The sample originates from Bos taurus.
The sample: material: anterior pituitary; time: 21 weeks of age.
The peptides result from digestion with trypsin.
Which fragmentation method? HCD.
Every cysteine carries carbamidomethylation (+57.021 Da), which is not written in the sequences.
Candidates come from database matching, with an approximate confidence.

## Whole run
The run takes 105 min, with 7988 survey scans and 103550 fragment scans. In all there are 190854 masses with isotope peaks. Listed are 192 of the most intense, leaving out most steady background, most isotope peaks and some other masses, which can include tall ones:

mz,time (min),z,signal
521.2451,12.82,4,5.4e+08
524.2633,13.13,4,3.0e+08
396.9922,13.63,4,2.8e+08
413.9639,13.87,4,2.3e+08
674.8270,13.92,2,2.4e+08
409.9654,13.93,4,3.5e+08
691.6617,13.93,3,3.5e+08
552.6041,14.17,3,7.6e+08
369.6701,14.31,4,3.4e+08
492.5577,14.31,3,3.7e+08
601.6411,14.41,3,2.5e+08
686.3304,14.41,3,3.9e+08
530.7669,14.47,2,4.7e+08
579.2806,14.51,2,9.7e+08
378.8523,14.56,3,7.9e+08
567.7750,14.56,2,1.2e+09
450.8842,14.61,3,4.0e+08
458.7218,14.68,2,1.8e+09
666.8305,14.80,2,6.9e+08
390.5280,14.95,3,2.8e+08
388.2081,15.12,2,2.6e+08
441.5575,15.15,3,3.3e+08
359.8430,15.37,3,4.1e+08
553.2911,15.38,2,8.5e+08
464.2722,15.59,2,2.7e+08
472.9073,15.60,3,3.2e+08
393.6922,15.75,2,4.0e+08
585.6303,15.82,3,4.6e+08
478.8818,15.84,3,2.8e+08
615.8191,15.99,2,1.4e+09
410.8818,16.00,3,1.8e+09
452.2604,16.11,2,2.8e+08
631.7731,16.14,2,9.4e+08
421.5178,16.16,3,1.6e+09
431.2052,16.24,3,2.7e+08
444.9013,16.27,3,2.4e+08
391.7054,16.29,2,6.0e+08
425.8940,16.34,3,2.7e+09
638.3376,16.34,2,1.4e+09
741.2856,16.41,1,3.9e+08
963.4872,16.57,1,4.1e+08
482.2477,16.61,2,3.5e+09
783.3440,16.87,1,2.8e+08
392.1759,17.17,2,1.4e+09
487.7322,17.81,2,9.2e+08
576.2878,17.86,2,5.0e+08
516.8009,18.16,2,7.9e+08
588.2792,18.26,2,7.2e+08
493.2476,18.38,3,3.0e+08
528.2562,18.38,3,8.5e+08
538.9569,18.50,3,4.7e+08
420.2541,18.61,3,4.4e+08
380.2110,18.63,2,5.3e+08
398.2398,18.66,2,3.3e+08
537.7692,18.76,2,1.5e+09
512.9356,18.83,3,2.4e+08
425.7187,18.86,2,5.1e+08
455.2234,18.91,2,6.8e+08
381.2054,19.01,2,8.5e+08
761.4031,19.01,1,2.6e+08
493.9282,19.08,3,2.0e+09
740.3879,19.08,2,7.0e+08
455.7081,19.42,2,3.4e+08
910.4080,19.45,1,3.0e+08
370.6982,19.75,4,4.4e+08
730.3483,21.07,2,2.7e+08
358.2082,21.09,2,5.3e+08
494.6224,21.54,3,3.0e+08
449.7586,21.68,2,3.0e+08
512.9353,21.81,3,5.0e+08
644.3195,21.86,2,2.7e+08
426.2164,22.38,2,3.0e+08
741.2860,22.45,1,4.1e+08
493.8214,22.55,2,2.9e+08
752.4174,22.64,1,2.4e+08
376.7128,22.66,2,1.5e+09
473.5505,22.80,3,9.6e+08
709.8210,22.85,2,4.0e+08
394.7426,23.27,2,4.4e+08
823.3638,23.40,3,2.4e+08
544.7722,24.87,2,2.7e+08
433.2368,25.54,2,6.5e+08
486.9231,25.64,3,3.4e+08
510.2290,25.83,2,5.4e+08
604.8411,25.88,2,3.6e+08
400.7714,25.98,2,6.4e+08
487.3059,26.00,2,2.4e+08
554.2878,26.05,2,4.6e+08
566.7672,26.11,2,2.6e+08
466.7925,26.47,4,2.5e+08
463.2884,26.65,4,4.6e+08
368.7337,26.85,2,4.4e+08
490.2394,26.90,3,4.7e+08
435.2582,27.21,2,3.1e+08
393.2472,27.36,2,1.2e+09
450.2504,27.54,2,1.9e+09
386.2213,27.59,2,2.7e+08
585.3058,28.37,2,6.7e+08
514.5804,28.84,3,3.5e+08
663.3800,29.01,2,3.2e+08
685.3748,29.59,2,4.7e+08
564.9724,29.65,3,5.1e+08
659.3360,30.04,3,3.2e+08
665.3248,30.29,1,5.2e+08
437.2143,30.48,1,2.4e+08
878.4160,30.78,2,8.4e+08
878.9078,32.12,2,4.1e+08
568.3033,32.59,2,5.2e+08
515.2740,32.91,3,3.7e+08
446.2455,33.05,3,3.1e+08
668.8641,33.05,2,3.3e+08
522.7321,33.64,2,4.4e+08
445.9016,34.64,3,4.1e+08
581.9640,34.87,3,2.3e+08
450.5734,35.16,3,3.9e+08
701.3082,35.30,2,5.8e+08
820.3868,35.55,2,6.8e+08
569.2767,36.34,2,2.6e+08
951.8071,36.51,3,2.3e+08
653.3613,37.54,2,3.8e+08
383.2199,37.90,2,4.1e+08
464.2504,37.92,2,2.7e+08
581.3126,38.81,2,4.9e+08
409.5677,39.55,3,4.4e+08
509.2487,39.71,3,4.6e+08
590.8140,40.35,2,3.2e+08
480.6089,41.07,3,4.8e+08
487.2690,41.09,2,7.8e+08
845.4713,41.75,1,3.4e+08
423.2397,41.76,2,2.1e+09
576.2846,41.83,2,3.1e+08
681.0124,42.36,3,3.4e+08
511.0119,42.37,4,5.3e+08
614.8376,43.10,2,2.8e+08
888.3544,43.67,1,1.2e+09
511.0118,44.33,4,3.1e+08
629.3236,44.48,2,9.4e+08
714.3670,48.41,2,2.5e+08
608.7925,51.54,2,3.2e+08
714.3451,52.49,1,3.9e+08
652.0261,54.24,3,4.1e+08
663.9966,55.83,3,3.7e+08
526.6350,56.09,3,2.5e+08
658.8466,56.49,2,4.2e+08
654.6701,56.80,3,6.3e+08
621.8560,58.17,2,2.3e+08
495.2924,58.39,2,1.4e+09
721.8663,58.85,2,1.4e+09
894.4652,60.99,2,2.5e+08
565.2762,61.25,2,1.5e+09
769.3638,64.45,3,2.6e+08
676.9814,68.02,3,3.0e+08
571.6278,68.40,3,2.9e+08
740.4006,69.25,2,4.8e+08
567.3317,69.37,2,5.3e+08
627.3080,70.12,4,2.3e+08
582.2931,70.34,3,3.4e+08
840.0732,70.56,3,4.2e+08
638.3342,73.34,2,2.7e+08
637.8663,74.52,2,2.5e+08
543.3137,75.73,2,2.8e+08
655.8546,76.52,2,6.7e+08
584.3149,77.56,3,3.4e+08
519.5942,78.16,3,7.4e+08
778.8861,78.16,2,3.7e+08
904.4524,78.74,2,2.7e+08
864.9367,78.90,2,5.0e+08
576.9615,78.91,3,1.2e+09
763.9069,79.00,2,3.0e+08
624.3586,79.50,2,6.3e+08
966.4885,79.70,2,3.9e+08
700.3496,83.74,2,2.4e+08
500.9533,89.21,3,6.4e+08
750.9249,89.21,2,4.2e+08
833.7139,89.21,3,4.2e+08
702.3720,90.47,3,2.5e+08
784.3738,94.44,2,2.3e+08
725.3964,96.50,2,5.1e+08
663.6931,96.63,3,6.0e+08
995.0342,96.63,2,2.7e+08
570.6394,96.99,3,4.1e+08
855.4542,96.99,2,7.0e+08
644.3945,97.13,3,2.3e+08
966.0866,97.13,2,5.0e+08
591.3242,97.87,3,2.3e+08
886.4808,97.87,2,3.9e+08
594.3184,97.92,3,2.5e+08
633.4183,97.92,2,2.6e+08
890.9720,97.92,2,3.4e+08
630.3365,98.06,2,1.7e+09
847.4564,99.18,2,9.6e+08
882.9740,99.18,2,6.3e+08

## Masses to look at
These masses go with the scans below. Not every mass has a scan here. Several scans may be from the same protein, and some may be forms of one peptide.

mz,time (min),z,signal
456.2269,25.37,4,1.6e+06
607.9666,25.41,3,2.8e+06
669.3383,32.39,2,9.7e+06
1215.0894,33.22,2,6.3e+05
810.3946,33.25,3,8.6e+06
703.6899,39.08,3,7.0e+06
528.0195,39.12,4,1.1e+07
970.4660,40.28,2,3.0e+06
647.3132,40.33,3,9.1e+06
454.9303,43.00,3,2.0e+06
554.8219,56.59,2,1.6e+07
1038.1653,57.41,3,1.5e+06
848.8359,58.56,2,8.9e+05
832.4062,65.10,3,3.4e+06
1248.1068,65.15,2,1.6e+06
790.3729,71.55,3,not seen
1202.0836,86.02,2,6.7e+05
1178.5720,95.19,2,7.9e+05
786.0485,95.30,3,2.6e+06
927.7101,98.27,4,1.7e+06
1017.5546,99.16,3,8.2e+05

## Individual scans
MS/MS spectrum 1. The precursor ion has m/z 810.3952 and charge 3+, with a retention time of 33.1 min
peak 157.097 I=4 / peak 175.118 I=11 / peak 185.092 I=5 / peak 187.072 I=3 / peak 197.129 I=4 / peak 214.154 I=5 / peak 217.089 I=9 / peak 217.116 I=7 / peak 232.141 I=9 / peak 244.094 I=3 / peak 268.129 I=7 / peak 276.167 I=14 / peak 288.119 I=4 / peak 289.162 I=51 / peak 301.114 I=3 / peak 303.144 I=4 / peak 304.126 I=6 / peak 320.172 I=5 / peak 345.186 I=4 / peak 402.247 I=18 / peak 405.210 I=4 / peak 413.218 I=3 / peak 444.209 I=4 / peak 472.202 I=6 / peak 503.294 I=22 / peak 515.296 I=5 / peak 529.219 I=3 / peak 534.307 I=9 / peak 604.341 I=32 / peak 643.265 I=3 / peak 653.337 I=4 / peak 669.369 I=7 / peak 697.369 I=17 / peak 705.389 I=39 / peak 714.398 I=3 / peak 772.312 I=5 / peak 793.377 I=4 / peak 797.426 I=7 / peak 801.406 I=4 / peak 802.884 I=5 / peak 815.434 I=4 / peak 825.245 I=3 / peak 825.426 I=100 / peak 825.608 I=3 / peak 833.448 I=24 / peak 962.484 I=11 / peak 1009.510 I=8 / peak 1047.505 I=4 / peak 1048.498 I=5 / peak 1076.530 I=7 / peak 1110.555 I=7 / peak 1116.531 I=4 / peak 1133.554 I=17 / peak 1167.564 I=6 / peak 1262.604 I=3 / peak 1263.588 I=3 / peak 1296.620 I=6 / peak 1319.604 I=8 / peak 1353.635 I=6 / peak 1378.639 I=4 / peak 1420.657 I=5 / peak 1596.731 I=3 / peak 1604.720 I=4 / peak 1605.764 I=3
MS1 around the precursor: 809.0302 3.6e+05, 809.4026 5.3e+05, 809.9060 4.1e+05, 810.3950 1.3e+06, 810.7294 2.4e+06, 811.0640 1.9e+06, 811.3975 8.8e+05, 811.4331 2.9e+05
Assignment: YRITYQPSTGEGNEQTTTIGGR - 99%
Fragment ions:
- internal PS-CO, 157.097
- y1, 175.118
- internal PS, 185.092
- internal GE, 187.072
- y2, 232.141
- internal NE, 244.094
- internal TGE, 288.119
- y3, 289.162
- internal EGN, 301.114
- b2-NH3, 303.144
- b2, 320.172
- y4, 402.247
- b6^2, 413.218
- internal PSTGE, 472.202
- y5, 503.294
- b4, 534.307
- y6, 604.341
- a5, 669.369
- b5, 697.369
- y7, 705.389
- a6, 797.426
- y16^2, 802.884
- y8-H2O, 815.434
- b6, 825.426
- y8, 833.448
- y9, 962.484
- b8, 1009.510
- y10, 1076.530
- b9, 1110.555
- y11-NH3, 1116.531
- y11, 1133.554
- b10, 1167.564
- y12, 1262.604
- b11, 1296.620
- y13, 1319.604
- b12, 1353.635
- y14, 1420.657
- b14, 1596.731

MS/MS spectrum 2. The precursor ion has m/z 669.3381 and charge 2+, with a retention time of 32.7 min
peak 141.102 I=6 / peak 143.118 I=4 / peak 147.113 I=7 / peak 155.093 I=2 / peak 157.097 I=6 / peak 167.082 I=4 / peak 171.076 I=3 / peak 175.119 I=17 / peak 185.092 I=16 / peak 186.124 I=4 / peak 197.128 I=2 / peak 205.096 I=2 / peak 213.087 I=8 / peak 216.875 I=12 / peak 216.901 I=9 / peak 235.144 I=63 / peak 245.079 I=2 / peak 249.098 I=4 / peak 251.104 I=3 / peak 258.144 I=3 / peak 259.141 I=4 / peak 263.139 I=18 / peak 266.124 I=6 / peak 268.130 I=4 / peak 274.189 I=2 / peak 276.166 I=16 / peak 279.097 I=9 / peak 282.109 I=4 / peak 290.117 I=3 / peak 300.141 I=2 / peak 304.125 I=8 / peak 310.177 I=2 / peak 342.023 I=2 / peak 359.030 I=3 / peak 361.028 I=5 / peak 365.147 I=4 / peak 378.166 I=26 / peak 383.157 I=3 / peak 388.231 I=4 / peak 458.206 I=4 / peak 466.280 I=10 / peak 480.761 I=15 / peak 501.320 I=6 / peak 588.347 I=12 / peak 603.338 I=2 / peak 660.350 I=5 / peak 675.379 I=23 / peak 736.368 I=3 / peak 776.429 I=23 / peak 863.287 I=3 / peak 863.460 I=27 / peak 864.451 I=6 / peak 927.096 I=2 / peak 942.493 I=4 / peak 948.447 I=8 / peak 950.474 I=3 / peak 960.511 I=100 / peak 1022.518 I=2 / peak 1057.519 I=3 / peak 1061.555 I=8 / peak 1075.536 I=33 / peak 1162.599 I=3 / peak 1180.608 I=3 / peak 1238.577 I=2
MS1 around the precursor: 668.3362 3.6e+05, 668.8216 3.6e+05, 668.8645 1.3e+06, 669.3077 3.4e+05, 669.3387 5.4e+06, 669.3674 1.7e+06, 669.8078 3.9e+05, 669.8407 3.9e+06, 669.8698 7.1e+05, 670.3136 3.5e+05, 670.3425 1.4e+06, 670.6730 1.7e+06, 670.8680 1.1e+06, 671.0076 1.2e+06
Assignment: VYDPSTSSLNVR - 99%
Fragment ions:
- internal PS-CO, 157.097
- internal PS-H2O, 167.082
- y1, 175.119
- internal PS, 185.092
- internal DP, 213.087
- a2, 235.144
- internal YD-CO, 251.104
- b2, 263.139
- y2, 274.189
- internal YD, 279.097
- b3, 378.166
- y3, 388.231
- y9^2, 480.761
- y4, 501.320
- y5, 588.347
- y6, 675.379
- y7, 776.429
- y8, 863.460
- y9-H2O, 942.493
- y9, 960.511
- y10-H2O, 1057.519
- y10, 1075.536

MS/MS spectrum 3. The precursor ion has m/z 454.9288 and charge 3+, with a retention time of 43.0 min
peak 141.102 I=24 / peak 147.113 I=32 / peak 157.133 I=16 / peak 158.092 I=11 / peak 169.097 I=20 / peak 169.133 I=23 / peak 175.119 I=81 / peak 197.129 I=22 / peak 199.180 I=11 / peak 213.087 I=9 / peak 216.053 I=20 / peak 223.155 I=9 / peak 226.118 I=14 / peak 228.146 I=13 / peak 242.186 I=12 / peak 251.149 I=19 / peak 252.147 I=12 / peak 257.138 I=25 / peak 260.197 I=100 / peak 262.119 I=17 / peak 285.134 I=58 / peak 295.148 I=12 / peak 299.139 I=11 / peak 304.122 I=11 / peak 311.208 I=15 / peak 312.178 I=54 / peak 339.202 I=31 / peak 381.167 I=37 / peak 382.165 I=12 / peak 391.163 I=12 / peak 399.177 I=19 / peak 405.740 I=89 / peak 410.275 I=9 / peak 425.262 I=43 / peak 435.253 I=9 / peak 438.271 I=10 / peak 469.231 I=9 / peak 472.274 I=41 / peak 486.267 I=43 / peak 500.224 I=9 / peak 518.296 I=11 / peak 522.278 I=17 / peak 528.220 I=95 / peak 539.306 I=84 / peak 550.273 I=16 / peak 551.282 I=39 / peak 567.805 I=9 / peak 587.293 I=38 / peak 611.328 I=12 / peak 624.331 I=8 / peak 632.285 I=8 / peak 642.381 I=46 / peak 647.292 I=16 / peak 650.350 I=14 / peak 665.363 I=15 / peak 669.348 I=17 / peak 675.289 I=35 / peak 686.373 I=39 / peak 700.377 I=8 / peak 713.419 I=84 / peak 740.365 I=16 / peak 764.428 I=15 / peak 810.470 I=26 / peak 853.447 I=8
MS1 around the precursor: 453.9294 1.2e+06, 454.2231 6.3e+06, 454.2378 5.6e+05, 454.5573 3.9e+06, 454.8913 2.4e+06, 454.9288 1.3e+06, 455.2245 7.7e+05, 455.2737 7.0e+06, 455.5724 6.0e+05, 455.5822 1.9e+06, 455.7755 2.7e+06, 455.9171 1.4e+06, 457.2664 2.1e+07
Assignment: LALHLSEIPNQK - 85%; else another sequence or form - 15%
Fragment ions:
- y1, 147.113
- a2, 157.133
- y4, 486.267
- b7, 764.428
Further peaks fit a co-eluting peptide: HFNEFFNLHR/3 at m/z 454.22, with y1 175.119, b2 285.134, y2 312.178, b3 399.177, y3 425.262, b4 528.220, y4 539.306, b5 675.289, y5 686.373

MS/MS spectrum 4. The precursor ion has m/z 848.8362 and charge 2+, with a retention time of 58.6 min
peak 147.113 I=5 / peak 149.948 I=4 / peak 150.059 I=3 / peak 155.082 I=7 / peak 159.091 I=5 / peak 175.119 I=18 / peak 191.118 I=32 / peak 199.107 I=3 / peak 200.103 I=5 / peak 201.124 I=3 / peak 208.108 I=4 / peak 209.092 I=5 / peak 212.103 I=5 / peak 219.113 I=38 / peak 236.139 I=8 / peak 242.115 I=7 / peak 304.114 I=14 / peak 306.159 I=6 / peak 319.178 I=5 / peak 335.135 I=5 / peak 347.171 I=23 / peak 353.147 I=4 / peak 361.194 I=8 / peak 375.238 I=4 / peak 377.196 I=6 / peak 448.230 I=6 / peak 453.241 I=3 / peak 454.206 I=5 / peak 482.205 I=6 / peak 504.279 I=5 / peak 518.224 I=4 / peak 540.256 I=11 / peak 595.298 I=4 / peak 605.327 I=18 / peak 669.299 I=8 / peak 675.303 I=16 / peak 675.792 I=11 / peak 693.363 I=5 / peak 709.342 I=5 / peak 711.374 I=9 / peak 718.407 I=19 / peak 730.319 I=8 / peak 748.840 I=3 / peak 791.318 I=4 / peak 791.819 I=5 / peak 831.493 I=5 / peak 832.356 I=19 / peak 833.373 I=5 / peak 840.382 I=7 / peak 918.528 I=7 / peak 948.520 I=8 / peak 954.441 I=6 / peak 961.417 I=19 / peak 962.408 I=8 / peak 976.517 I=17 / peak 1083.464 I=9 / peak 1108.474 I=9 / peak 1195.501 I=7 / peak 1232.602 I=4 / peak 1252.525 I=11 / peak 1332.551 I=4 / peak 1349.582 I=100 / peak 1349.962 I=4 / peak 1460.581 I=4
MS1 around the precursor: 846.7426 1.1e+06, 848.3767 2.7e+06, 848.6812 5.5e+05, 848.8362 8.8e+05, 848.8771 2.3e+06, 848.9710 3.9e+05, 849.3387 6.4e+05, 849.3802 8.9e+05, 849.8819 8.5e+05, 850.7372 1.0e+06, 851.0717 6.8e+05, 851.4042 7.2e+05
Assignment: no confident match
Some peaks fit a peptide that may have been co-isolated: FAQPGSFEYEYAMR/2 at m/z 848.38, with y1 175.119, b2 219.113, y2 306.159, b3 347.171, y3 377.196, y4 540.256, y5 669.299, y8 1108.474, y9 1195.501, y10 1252.525, y11 1349.582

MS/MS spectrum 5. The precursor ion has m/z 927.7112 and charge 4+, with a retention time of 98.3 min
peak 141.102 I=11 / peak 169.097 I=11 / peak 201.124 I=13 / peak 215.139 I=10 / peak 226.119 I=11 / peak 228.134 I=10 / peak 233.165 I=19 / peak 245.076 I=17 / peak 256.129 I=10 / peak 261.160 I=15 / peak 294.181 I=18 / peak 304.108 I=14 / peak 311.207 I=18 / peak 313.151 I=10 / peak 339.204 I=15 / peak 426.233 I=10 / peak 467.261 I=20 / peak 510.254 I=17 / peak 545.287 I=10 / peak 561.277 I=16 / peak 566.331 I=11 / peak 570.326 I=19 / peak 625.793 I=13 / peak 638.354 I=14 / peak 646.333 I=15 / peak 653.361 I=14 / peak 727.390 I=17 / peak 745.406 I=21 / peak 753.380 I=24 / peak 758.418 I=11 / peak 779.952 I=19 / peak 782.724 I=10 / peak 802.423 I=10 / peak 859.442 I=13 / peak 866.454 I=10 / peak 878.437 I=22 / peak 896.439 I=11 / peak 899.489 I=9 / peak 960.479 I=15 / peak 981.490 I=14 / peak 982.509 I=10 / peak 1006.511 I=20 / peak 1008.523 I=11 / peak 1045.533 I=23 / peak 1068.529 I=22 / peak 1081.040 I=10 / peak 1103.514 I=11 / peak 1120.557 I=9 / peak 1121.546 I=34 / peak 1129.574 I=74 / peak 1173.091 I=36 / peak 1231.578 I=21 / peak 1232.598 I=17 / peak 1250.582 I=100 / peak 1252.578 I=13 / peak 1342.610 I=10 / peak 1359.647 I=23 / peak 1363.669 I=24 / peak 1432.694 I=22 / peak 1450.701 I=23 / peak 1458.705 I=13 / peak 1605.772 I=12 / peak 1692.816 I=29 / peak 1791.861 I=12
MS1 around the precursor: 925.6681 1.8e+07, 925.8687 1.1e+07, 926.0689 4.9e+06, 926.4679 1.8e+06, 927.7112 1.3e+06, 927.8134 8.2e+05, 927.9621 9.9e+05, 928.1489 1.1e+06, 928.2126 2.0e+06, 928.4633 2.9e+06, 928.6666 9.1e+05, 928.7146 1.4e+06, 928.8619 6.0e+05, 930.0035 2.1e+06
Assignment: FIFHTVGGFDEISPAGIQVSFVQYSDEVKSEFK - 99%
Fragment ions:
- internal PA-CO, 141.102
- internal PA, 169.097
- internal TV, 201.124
- internal PAG, 226.119
- internal QV, 228.134
- a2, 233.165
- internal DE, 245.076
- internal SPA, 256.129
- b2, 261.160
- y2, 294.181
- internal SPAG, 313.151
- internal PAGI, 339.204
- internal PAGIQ, 467.261
- y4, 510.254
- b4, 545.287
- b10^2, 561.277
- internal PAGIQV, 566.331
- b11^2, 625.793
- y5, 638.354
- b5, 646.333
- b6-H2O, 727.390
- b6, 745.406
- y20^3, 753.380
- b7, 802.423
- b8, 859.442
- y7, 866.454
- y15^2, 896.439
- y16^2, 960.479
- y8, 981.490
- b9, 1006.511
- b19^2, 1008.523
- y18^2, 1045.533
- y9, 1068.529
- y19^2, 1081.040
- b10-H2O, 1103.514
- y20-H2O^2, 1120.557
- b10, 1121.546
- y20^2, 1129.574
- y21^2, 1173.091
- y10, 1231.578
- b11, 1250.582
- y11-NH3, 1342.610
- y11, 1359.647
- b12, 1363.669
- b13-H2O, 1432.694
- b13, 1450.701
- y12, 1458.705
- y13, 1605.772
- y14, 1692.816
- y15, 1791.861

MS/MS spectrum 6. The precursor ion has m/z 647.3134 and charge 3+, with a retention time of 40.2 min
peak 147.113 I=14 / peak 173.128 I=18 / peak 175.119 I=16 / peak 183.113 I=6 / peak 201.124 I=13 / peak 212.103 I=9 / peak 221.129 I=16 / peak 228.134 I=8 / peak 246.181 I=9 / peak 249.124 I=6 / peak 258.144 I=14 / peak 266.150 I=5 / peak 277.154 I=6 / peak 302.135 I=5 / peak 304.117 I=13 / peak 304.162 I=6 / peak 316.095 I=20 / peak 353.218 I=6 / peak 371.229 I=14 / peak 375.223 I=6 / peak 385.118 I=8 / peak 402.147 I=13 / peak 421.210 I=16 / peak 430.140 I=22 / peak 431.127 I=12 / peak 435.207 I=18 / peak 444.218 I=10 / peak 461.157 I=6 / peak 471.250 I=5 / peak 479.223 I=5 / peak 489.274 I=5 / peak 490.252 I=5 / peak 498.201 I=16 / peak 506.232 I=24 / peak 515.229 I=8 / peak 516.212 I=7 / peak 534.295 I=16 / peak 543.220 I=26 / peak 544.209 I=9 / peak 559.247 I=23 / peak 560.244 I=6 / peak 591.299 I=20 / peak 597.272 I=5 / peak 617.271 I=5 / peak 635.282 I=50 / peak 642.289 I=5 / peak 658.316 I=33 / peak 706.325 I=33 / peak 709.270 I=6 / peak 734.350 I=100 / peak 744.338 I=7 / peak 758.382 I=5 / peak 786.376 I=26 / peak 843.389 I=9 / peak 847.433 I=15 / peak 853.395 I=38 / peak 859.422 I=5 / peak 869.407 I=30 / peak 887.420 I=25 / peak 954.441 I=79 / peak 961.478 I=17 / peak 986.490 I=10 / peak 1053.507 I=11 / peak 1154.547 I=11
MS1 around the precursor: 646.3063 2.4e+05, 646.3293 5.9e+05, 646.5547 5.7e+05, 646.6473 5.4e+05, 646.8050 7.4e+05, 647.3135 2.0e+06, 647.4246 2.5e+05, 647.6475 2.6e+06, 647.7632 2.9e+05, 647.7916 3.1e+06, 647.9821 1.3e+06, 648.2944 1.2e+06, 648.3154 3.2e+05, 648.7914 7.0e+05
Assignment: DTRGEVQTVTFDTDEVK - 99%
Fragment ions:
- y1, 147.113
- y2, 246.181
- y3, 375.223
- b8-H2O^2, 435.207
- b8^2, 444.218
- y4, 490.252
- b5, 559.247
- y5, 591.299
- b6, 658.316
- y6, 706.325
- a7, 758.382
- b7, 786.376
- y7, 853.395
- a8, 859.422
- b8-H2O, 869.407
- b8, 887.420
- y8, 954.441
- b9, 986.490
- y9, 1053.507
- y10, 1154.547
Further peaks fit a co-eluting peptide: EGM[Oxidation]NIVEAMER/2 at m/z 647.79, with y1 175.119, y2 304.162, y5 635.282, y6 734.350, y7 847.433, y8 961.478

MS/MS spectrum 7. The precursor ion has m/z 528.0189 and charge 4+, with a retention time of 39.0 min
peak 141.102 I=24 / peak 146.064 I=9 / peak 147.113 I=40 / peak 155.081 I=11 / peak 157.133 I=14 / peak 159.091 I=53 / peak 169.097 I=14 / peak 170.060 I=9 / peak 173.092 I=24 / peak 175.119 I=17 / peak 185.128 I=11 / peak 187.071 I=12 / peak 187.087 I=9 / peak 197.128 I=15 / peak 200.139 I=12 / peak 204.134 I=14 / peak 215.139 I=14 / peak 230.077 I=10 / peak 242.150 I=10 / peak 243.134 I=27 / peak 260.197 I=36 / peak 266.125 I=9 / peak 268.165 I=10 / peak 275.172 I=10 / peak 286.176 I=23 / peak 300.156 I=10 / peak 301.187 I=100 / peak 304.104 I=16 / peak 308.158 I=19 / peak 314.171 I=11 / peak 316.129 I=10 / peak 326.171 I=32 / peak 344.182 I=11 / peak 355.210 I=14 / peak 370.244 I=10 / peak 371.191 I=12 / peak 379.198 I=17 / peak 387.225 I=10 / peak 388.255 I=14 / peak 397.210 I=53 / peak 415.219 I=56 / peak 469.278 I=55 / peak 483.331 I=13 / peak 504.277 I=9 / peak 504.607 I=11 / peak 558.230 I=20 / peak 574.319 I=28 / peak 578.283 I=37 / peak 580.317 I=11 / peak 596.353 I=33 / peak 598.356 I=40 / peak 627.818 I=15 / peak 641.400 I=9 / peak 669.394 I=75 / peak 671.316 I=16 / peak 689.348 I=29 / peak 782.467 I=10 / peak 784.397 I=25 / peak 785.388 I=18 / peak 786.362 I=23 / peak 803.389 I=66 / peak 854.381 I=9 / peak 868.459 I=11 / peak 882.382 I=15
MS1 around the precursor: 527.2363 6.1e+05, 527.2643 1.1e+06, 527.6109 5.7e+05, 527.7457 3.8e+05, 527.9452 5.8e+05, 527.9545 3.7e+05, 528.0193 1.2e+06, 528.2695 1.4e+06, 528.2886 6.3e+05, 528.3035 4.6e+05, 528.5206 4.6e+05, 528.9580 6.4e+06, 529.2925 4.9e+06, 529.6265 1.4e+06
Assignment: LRDVTHSTMNVAWEPAPGK - 90%
Fragment ions:
- y1, 147.113
- W immonium, 159.091
- y2, 204.134
- y3, 301.187
- y5, 469.278
- b10^2, 578.283
- b11^2, 627.818
- y7, 784.397
Further peaks fit a co-eluting peptide: KVAAIDALNDGELQK/3 at m/z 528.96, with y2 275.172, b4 370.244, y3 388.255, b5 483.331, y5 574.319, b6 598.356, b7 669.394, y6 689.348, y7 803.389

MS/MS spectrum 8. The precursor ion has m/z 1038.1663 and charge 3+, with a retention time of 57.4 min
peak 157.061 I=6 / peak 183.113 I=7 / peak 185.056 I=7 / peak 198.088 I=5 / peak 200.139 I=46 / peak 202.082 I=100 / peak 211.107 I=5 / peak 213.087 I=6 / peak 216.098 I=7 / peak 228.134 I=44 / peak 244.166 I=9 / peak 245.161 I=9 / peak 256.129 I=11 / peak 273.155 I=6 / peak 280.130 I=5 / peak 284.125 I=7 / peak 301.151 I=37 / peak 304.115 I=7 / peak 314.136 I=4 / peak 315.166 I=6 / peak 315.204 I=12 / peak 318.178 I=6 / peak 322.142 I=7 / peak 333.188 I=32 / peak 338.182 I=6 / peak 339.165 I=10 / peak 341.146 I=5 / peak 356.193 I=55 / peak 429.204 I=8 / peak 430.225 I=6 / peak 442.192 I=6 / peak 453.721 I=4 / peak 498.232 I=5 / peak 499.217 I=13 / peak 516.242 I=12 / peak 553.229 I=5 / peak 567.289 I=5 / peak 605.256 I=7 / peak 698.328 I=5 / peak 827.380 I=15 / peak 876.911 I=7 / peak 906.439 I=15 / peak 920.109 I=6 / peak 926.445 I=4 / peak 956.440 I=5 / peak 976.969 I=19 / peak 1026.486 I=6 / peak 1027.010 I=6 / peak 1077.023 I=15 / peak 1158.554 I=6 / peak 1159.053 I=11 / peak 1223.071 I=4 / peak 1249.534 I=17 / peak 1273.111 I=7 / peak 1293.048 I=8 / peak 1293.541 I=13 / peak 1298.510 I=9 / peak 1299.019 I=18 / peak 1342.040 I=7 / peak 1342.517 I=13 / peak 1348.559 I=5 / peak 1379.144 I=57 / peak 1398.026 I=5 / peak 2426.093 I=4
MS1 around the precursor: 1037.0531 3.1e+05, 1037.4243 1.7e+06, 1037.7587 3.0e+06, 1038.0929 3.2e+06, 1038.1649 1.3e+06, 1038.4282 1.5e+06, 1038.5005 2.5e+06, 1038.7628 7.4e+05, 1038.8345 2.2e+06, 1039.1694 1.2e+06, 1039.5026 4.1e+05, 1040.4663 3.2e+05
Assignment: NLQPDTQYTVTVVPVYSEGDGGRTSDTGR - 90%
Fragment ions:
- a2, 200.139
- b2-NH3, 211.107
- internal PD, 213.087
- y4-NH3^2, 216.098
- b2, 228.134
- internal TSD, 304.115
- internal PDT, 314.136
- y3, 333.188
- b3-H2O, 338.182
- b3-NH3, 339.165
- internal QPD, 341.146
- b3, 356.193
- internal QPDT, 442.192
- y9^2, 453.721
- internal PDTQY, 605.256
- y16^2, 827.380
- y17^2, 876.911
- y9, 906.439
- y18^2, 926.445
- y19^2, 976.969
- y21^2, 1077.023
- y22^2, 1158.554
- y22^2 13C, 1159.053
- y24^2, 1273.111
- y26^2, 1379.144

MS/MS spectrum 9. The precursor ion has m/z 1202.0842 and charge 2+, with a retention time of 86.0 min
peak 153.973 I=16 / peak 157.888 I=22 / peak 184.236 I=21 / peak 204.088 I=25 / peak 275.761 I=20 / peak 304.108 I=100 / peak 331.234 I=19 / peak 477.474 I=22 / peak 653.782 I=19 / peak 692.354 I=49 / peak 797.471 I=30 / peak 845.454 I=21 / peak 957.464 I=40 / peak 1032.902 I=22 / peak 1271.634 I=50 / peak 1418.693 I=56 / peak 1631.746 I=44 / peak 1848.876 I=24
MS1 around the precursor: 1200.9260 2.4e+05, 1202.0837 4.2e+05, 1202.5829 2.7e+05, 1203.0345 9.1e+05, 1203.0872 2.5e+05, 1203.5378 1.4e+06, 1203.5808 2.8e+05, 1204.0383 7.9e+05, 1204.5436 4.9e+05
Assignment: VNAEGSVDNVFSQVCTHLDALK - 60%; else another sequence or form - 40%
Fragment ions:
- y3, 331.234
- y8, 957.464
- y11, 1271.634
- y12, 1418.693

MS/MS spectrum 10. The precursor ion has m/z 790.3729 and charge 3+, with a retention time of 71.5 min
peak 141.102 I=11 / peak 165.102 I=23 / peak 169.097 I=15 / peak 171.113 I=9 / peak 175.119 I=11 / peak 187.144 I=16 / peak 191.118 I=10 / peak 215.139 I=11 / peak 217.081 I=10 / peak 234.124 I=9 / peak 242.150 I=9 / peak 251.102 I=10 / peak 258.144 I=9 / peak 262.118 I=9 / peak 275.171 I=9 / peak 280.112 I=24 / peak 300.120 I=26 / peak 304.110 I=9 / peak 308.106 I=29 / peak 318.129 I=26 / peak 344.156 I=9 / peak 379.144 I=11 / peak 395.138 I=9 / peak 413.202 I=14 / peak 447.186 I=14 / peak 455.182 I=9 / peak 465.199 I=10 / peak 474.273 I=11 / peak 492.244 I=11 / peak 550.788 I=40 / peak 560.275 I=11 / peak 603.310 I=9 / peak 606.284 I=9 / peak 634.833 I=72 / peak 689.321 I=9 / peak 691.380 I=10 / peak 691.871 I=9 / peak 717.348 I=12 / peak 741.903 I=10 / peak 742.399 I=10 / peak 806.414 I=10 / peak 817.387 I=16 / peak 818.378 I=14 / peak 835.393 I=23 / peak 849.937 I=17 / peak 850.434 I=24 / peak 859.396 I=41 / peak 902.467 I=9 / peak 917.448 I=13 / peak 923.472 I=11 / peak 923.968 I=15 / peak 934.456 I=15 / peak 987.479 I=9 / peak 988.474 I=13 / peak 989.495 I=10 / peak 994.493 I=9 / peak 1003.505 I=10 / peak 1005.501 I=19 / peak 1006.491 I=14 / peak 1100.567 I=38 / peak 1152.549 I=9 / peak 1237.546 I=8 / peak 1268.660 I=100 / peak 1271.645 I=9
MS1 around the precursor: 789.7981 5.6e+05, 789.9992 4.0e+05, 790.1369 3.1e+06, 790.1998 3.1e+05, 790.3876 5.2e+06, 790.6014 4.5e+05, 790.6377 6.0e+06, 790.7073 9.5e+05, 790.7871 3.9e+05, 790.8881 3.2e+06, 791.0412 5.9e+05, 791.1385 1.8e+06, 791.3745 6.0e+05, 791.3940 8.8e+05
Assignment: NFASVQGVSLESGSFPSYSSYR - 60%; else another sequence or form - 40%
Fragment ions:
- y1, 175.119
- a2, 234.124
- b2, 262.118
- y7, 859.396
- b10, 1003.505
- y11, 1237.546

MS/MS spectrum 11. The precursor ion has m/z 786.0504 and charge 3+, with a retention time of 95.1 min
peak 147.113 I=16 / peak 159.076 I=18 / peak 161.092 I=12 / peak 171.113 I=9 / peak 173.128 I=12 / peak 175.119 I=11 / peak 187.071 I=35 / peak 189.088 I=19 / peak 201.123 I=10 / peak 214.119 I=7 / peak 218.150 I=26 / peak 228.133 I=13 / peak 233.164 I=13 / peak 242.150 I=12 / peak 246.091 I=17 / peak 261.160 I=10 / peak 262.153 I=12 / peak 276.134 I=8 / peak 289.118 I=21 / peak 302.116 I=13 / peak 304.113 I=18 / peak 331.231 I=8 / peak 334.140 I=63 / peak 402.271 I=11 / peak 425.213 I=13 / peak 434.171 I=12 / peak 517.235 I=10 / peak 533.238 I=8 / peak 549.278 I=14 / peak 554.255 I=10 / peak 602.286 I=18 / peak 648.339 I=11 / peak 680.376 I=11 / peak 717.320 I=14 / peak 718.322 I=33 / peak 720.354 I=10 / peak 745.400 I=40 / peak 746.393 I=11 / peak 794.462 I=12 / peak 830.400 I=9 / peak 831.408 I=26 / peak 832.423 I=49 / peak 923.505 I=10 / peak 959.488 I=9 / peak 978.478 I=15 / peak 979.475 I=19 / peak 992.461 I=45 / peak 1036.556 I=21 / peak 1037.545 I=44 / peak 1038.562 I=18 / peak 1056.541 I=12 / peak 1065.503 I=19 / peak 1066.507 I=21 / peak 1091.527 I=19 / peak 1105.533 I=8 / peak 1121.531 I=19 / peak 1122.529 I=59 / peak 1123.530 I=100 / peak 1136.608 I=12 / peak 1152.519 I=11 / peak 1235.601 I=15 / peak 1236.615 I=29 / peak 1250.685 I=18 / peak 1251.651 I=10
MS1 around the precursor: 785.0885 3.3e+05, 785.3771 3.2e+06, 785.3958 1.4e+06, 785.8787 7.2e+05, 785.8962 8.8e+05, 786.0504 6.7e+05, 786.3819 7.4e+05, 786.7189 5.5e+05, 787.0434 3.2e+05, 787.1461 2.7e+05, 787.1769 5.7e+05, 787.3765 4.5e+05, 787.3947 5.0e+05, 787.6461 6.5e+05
Assignment: SATFQIQNFDIVCSPVWTSR - 99%
Fragment ions:
- b2, 159.076
- y1, 175.119
- y2, 262.153
- b5-H2O, 517.235
- y4, 549.278
- b6, 648.339
- y6, 745.400
- y7, 832.423
- y8, 992.461
- y9, 1091.527
- b10, 1152.519

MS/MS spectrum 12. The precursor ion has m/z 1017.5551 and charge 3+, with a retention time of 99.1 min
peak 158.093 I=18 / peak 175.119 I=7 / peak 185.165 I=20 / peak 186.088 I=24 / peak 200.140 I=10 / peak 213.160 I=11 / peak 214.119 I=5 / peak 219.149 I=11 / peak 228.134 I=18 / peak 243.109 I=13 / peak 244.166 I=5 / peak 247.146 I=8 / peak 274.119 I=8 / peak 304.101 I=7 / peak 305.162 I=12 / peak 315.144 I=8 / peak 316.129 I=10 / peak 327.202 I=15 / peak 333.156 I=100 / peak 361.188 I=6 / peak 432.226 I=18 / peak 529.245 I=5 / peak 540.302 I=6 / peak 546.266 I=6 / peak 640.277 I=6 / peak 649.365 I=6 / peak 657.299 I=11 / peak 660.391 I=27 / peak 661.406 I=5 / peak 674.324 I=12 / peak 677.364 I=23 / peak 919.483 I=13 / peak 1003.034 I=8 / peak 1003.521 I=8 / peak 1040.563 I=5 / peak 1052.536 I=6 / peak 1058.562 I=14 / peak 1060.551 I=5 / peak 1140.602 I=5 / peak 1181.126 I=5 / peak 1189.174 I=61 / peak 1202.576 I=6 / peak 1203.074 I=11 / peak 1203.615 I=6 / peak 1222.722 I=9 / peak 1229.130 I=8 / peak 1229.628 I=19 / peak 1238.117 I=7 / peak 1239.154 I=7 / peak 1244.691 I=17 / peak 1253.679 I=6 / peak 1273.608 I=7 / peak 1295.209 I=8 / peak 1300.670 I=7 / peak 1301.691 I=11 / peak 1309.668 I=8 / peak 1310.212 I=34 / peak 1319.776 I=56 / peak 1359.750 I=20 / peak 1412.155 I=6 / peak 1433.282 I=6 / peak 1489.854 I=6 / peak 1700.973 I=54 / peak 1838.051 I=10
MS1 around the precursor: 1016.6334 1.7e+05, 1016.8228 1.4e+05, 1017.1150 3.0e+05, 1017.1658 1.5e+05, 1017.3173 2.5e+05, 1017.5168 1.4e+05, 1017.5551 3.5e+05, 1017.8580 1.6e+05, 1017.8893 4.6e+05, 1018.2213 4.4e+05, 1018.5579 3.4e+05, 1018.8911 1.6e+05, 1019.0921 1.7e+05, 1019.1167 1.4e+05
Assignment: NAFVNQPTVELHPNGLPPSYTIILLFR - 90%
Fragment ions:
- a2, 158.093
- y1, 175.119
- b2, 186.088
- internal VN, 214.119
- internal FV-CO, 219.149
- internal NQ, 243.109
- internal FV, 247.146
- a3, 305.162
- b3-H2O, 315.144
- b3-NH3, 316.129
- b3, 333.156
- internal FVN, 361.188
- b4, 432.226
- b5-NH3, 529.245
- internal PTVEL, 540.302
- b5, 546.266
- b6-NH3, 657.299
- y11^2, 660.391
- b6, 674.324
- internal PTVELH, 677.364
- y21^2, 1189.174
- y10, 1222.722
- y22-NH3^2, 1244.691
- y23-NH3^2, 1301.691
- y23^2, 1310.212
- y11, 1319.776
- y24^2, 1359.750
- y25^2, 1433.282
- y13, 1489.854
- y15, 1700.973
- y16, 1838.051

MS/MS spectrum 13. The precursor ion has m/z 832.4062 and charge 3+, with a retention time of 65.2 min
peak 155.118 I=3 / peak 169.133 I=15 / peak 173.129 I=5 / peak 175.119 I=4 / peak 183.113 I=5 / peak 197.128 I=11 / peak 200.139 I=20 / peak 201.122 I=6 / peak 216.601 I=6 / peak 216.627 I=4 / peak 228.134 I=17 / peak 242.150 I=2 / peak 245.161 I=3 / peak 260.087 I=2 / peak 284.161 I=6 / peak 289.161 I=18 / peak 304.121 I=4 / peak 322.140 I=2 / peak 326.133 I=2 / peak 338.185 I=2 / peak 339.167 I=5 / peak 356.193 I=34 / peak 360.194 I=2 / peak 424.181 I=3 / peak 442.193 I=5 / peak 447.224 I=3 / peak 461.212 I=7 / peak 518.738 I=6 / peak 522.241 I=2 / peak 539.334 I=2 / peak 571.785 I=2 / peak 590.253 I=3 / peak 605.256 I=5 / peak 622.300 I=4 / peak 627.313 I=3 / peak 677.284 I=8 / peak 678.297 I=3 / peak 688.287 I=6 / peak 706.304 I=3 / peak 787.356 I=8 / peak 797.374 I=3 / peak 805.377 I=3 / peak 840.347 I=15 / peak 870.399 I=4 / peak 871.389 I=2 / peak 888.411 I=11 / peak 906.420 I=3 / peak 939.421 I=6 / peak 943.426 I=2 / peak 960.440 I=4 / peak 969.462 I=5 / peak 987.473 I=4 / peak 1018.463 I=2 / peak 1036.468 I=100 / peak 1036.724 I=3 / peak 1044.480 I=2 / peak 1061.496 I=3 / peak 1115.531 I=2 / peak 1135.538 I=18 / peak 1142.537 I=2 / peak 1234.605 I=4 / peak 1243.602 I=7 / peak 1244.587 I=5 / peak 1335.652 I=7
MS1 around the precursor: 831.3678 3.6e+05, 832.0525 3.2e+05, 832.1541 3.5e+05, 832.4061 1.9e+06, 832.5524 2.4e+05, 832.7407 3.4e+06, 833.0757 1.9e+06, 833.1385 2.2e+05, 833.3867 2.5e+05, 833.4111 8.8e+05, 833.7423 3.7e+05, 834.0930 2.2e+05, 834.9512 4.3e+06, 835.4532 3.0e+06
Relative to scan 8, this peptide measures about 617.28 Da lighter. Recurring here: scan 8's b2 and b3. Shifted by that mass, divided by the ion's charge: that scan's y9 to 289.161 (y3 here), y16^2 to 518.738 (y10^2 here).
Assignment: NLQPDTQYTVTVVPVYSEGDGGR - 99%
Fragment ions:
- internal VP-CO, 169.133
- internal TV-CO, 173.129
- y1, 175.119
- internal TV-H2O, 183.113
- internal VP, 197.128
- a2, 200.139
- internal TV, 201.122
- b2, 228.134
- internal LQ, 242.150
- y3, 289.161
- b3-H2O, 338.185
- b3-NH3, 339.167
- b3, 356.193
- internal PVY, 360.194
- internal QPDT, 442.193
- internal PVYS, 447.224
- y5, 461.212
- y10^2, 518.738
- y6, 590.253
- internal PDTQY, 605.256
- y7, 677.284
- internal PDTQYT, 706.304
- b7, 797.374
- y8, 840.347
- y9, 939.421
- b8, 960.440
- y10-H2O, 1018.463
- y10, 1036.468
- b9, 1061.496
- y11, 1135.538
- b10-H2O, 1142.537
- y12, 1234.605
- b11-H2O, 1243.602
- b11-NH3, 1244.587
- y13, 1335.652

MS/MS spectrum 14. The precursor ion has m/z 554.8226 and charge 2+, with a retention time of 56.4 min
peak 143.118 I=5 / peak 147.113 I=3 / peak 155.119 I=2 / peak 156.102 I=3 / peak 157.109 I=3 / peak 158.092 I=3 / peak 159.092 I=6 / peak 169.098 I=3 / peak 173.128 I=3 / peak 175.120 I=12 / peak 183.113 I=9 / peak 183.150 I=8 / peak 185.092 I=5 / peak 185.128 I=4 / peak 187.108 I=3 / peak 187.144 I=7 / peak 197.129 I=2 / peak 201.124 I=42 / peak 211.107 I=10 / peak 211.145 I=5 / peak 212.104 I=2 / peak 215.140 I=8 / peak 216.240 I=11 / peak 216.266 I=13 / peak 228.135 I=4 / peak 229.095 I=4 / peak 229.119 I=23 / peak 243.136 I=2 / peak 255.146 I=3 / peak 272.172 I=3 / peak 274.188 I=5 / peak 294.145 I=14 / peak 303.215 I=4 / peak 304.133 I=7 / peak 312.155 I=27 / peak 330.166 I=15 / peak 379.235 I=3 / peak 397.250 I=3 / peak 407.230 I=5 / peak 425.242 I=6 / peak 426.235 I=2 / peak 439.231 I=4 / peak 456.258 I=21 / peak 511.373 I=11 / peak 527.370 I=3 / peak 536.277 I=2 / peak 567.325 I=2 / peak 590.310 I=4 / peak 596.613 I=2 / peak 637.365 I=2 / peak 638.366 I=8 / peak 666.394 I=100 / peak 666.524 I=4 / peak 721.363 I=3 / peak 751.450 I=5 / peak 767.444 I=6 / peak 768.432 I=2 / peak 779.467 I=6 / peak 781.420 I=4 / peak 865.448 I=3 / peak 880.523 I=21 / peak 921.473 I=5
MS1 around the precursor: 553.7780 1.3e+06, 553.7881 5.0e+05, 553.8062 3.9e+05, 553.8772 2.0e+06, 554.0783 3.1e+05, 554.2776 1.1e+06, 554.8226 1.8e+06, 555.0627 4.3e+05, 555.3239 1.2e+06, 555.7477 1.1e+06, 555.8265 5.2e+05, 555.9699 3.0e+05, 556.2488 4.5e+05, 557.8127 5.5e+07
Assignment: EVTLPLPSPR - 99%
Fragment ions:
- y1-H2O, 157.109
- y1-NH3, 158.092
- y1, 175.120
- internal LP-CO, 183.150
- internal PS, 185.092
- internal TL-CO, 187.144
- internal TL-H2O, 197.129
- a2, 201.124
- b2-H2O, 211.107
- internal LP, 211.145
- internal TL, 215.140
- b2, 229.119
- y2-NH3, 255.146
- y2, 272.172
- b3-H2O, 312.155
- b3, 330.166
- b4-H2O, 425.242
- y4-NH3, 439.231
- y4, 456.258
- y6, 666.394
- y7, 779.467
- y8, 880.523

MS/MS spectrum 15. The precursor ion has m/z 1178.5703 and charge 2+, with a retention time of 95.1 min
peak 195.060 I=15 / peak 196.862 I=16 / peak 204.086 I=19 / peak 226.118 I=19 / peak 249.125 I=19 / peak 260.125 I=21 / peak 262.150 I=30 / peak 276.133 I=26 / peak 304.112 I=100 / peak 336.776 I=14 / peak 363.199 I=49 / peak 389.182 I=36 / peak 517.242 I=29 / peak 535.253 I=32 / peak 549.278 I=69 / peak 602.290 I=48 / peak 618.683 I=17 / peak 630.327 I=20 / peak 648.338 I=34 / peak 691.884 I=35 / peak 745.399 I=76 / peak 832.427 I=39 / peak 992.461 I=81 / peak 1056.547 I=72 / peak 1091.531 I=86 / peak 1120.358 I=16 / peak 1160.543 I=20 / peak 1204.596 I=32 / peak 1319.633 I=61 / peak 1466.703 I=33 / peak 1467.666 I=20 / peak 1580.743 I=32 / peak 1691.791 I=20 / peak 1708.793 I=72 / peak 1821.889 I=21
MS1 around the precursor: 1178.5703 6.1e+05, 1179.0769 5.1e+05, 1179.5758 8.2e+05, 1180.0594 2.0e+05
Same neutral mass as scan 11, in a different charge state and at about the same time. The peaks in common include that scan's b6, y2, y4, y6, y7, y8 and y9.
Assignment: SATFQIQNFDIVCSPVWTSR - 99%
Fragment ions:
- internal TF, 249.125
- b3, 260.125
- y2, 262.150
- internal FQ, 276.133
- y3, 363.199
- b4-H2O, 389.182
- b5-H2O, 517.242
- b5, 535.253
- y4, 549.278
- b6-H2O, 630.327
- b6, 648.338
- y6, 745.399
- y7, 832.427
- y8, 992.461
- y9, 1091.531
- y10, 1204.596
- y11, 1319.633
- y12, 1466.703
- y13, 1580.743
- b15-NH3, 1691.791
- b15, 1708.793
- y15, 1821.889

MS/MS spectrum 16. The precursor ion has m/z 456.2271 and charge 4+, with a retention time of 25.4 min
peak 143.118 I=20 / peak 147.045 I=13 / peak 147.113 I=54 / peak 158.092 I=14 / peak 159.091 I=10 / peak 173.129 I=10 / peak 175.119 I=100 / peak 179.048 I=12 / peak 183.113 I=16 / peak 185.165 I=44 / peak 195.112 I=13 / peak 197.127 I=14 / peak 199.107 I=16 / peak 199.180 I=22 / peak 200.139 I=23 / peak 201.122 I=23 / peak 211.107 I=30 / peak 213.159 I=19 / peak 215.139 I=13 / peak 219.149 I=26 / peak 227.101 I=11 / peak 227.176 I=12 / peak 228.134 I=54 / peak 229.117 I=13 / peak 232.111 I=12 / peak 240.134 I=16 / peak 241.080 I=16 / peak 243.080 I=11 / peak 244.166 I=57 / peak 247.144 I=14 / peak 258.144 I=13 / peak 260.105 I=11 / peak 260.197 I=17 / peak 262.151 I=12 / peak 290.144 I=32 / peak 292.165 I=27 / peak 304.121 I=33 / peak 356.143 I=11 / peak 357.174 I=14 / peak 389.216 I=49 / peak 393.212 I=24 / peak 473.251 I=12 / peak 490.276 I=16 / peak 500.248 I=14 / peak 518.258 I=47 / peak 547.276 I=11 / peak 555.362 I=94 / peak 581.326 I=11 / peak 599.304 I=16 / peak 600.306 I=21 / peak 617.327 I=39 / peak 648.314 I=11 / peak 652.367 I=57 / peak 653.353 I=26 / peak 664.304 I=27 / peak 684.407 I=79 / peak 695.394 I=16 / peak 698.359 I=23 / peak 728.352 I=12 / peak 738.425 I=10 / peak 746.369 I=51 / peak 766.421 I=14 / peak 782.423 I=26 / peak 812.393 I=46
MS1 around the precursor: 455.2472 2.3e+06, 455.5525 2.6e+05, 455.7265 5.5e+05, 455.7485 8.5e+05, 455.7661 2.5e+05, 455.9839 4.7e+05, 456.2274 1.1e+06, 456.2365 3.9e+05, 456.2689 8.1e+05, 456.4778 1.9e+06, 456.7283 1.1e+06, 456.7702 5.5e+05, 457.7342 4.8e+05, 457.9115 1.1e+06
Assignment: YKTPEEEAKEVEVDR - 99%
Fragment ions:
- y1-NH3, 158.092
- y1, 175.119
- y3^2, 195.112
- y2, 290.144
- b2, 292.165
- internal PEE, 356.143
- y3, 389.216
- b3, 393.212
- y8^2, 473.251
- y4-H2O, 500.248
- y4, 518.258
- y5-NH3, 600.306
- y5, 617.327
- y6-H2O, 728.352
- y6, 746.369

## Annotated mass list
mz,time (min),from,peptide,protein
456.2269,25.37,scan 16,YKTPEEEAKEVEVDR,COL12A1
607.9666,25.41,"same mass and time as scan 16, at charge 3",YKTPEEEAKEVEVDR,COL12A1
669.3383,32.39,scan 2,VYDPSTSSLNVR,COL12A1
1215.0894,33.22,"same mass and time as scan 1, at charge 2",YRITYQPSTGEGNEQTTTIGGR,COL12A1
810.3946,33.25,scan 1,YRITYQPSTGEGNEQTTTIGGR,COL12A1
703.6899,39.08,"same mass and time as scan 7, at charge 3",LRDVTHSTMNVAWEPAPGK,COL12A1
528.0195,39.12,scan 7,LRDVTHSTMNVAWEPAPGK,COL12A1
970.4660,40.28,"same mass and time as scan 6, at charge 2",DTRGEVQTVTFDTDEVK,COL12A1
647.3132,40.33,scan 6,DTRGEVQTVTFDTDEVK,COL12A1
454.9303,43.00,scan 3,LALHLSEIPNQK,MAPDA
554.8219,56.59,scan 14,EVTLPLPSPR,COL12A1
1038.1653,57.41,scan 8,NLQPDTQYTVTVVPVYSEGDGGRTSDTGR,COL12A1
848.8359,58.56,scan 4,unlabelled,-
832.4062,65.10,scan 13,NLQPDTQYTVTVVPVYSEGDGGR,COL12A1
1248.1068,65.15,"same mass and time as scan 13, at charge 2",NLQPDTQYTVTVVPVYSEGDGGR,COL12A1
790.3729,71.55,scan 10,NFASVQGVSLESGSFPSYSSYR (uncertain),"COL12A1, if the peptide is right"
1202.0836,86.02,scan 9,VNAEGSVDNVFSQVCTHLDALK (uncertain),"AK1, if the peptide is right"
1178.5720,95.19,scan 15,SATFQIQNFDIVCSPVWTSR,COL12A1
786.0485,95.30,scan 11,SATFQIQNFDIVCSPVWTSR,COL12A1
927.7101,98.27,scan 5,FIFHTVGGFDEISPAGIQVSFVQYSDEVKSEFK,COL12A1
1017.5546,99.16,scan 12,NAFVNQPTVELHPNGLPPSYTIILLFR,COL12A1

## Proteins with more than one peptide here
- Scans 1, 2, 5, 6, 7, 8, 11, 12, 13, 14, 15 and 16: 11 peptides of Collagen alpha-1(XII) chain (COL12A1, F1N401). These scans cover residues 1561-1570, 1574-1592, 1600-1614, 1785-1806, 1854-1865, 1904-1932, 2347-2379, 2560-2586, 2627-2643 and 2700-2719 of its 3065 residues. Scan 10 may belong here too.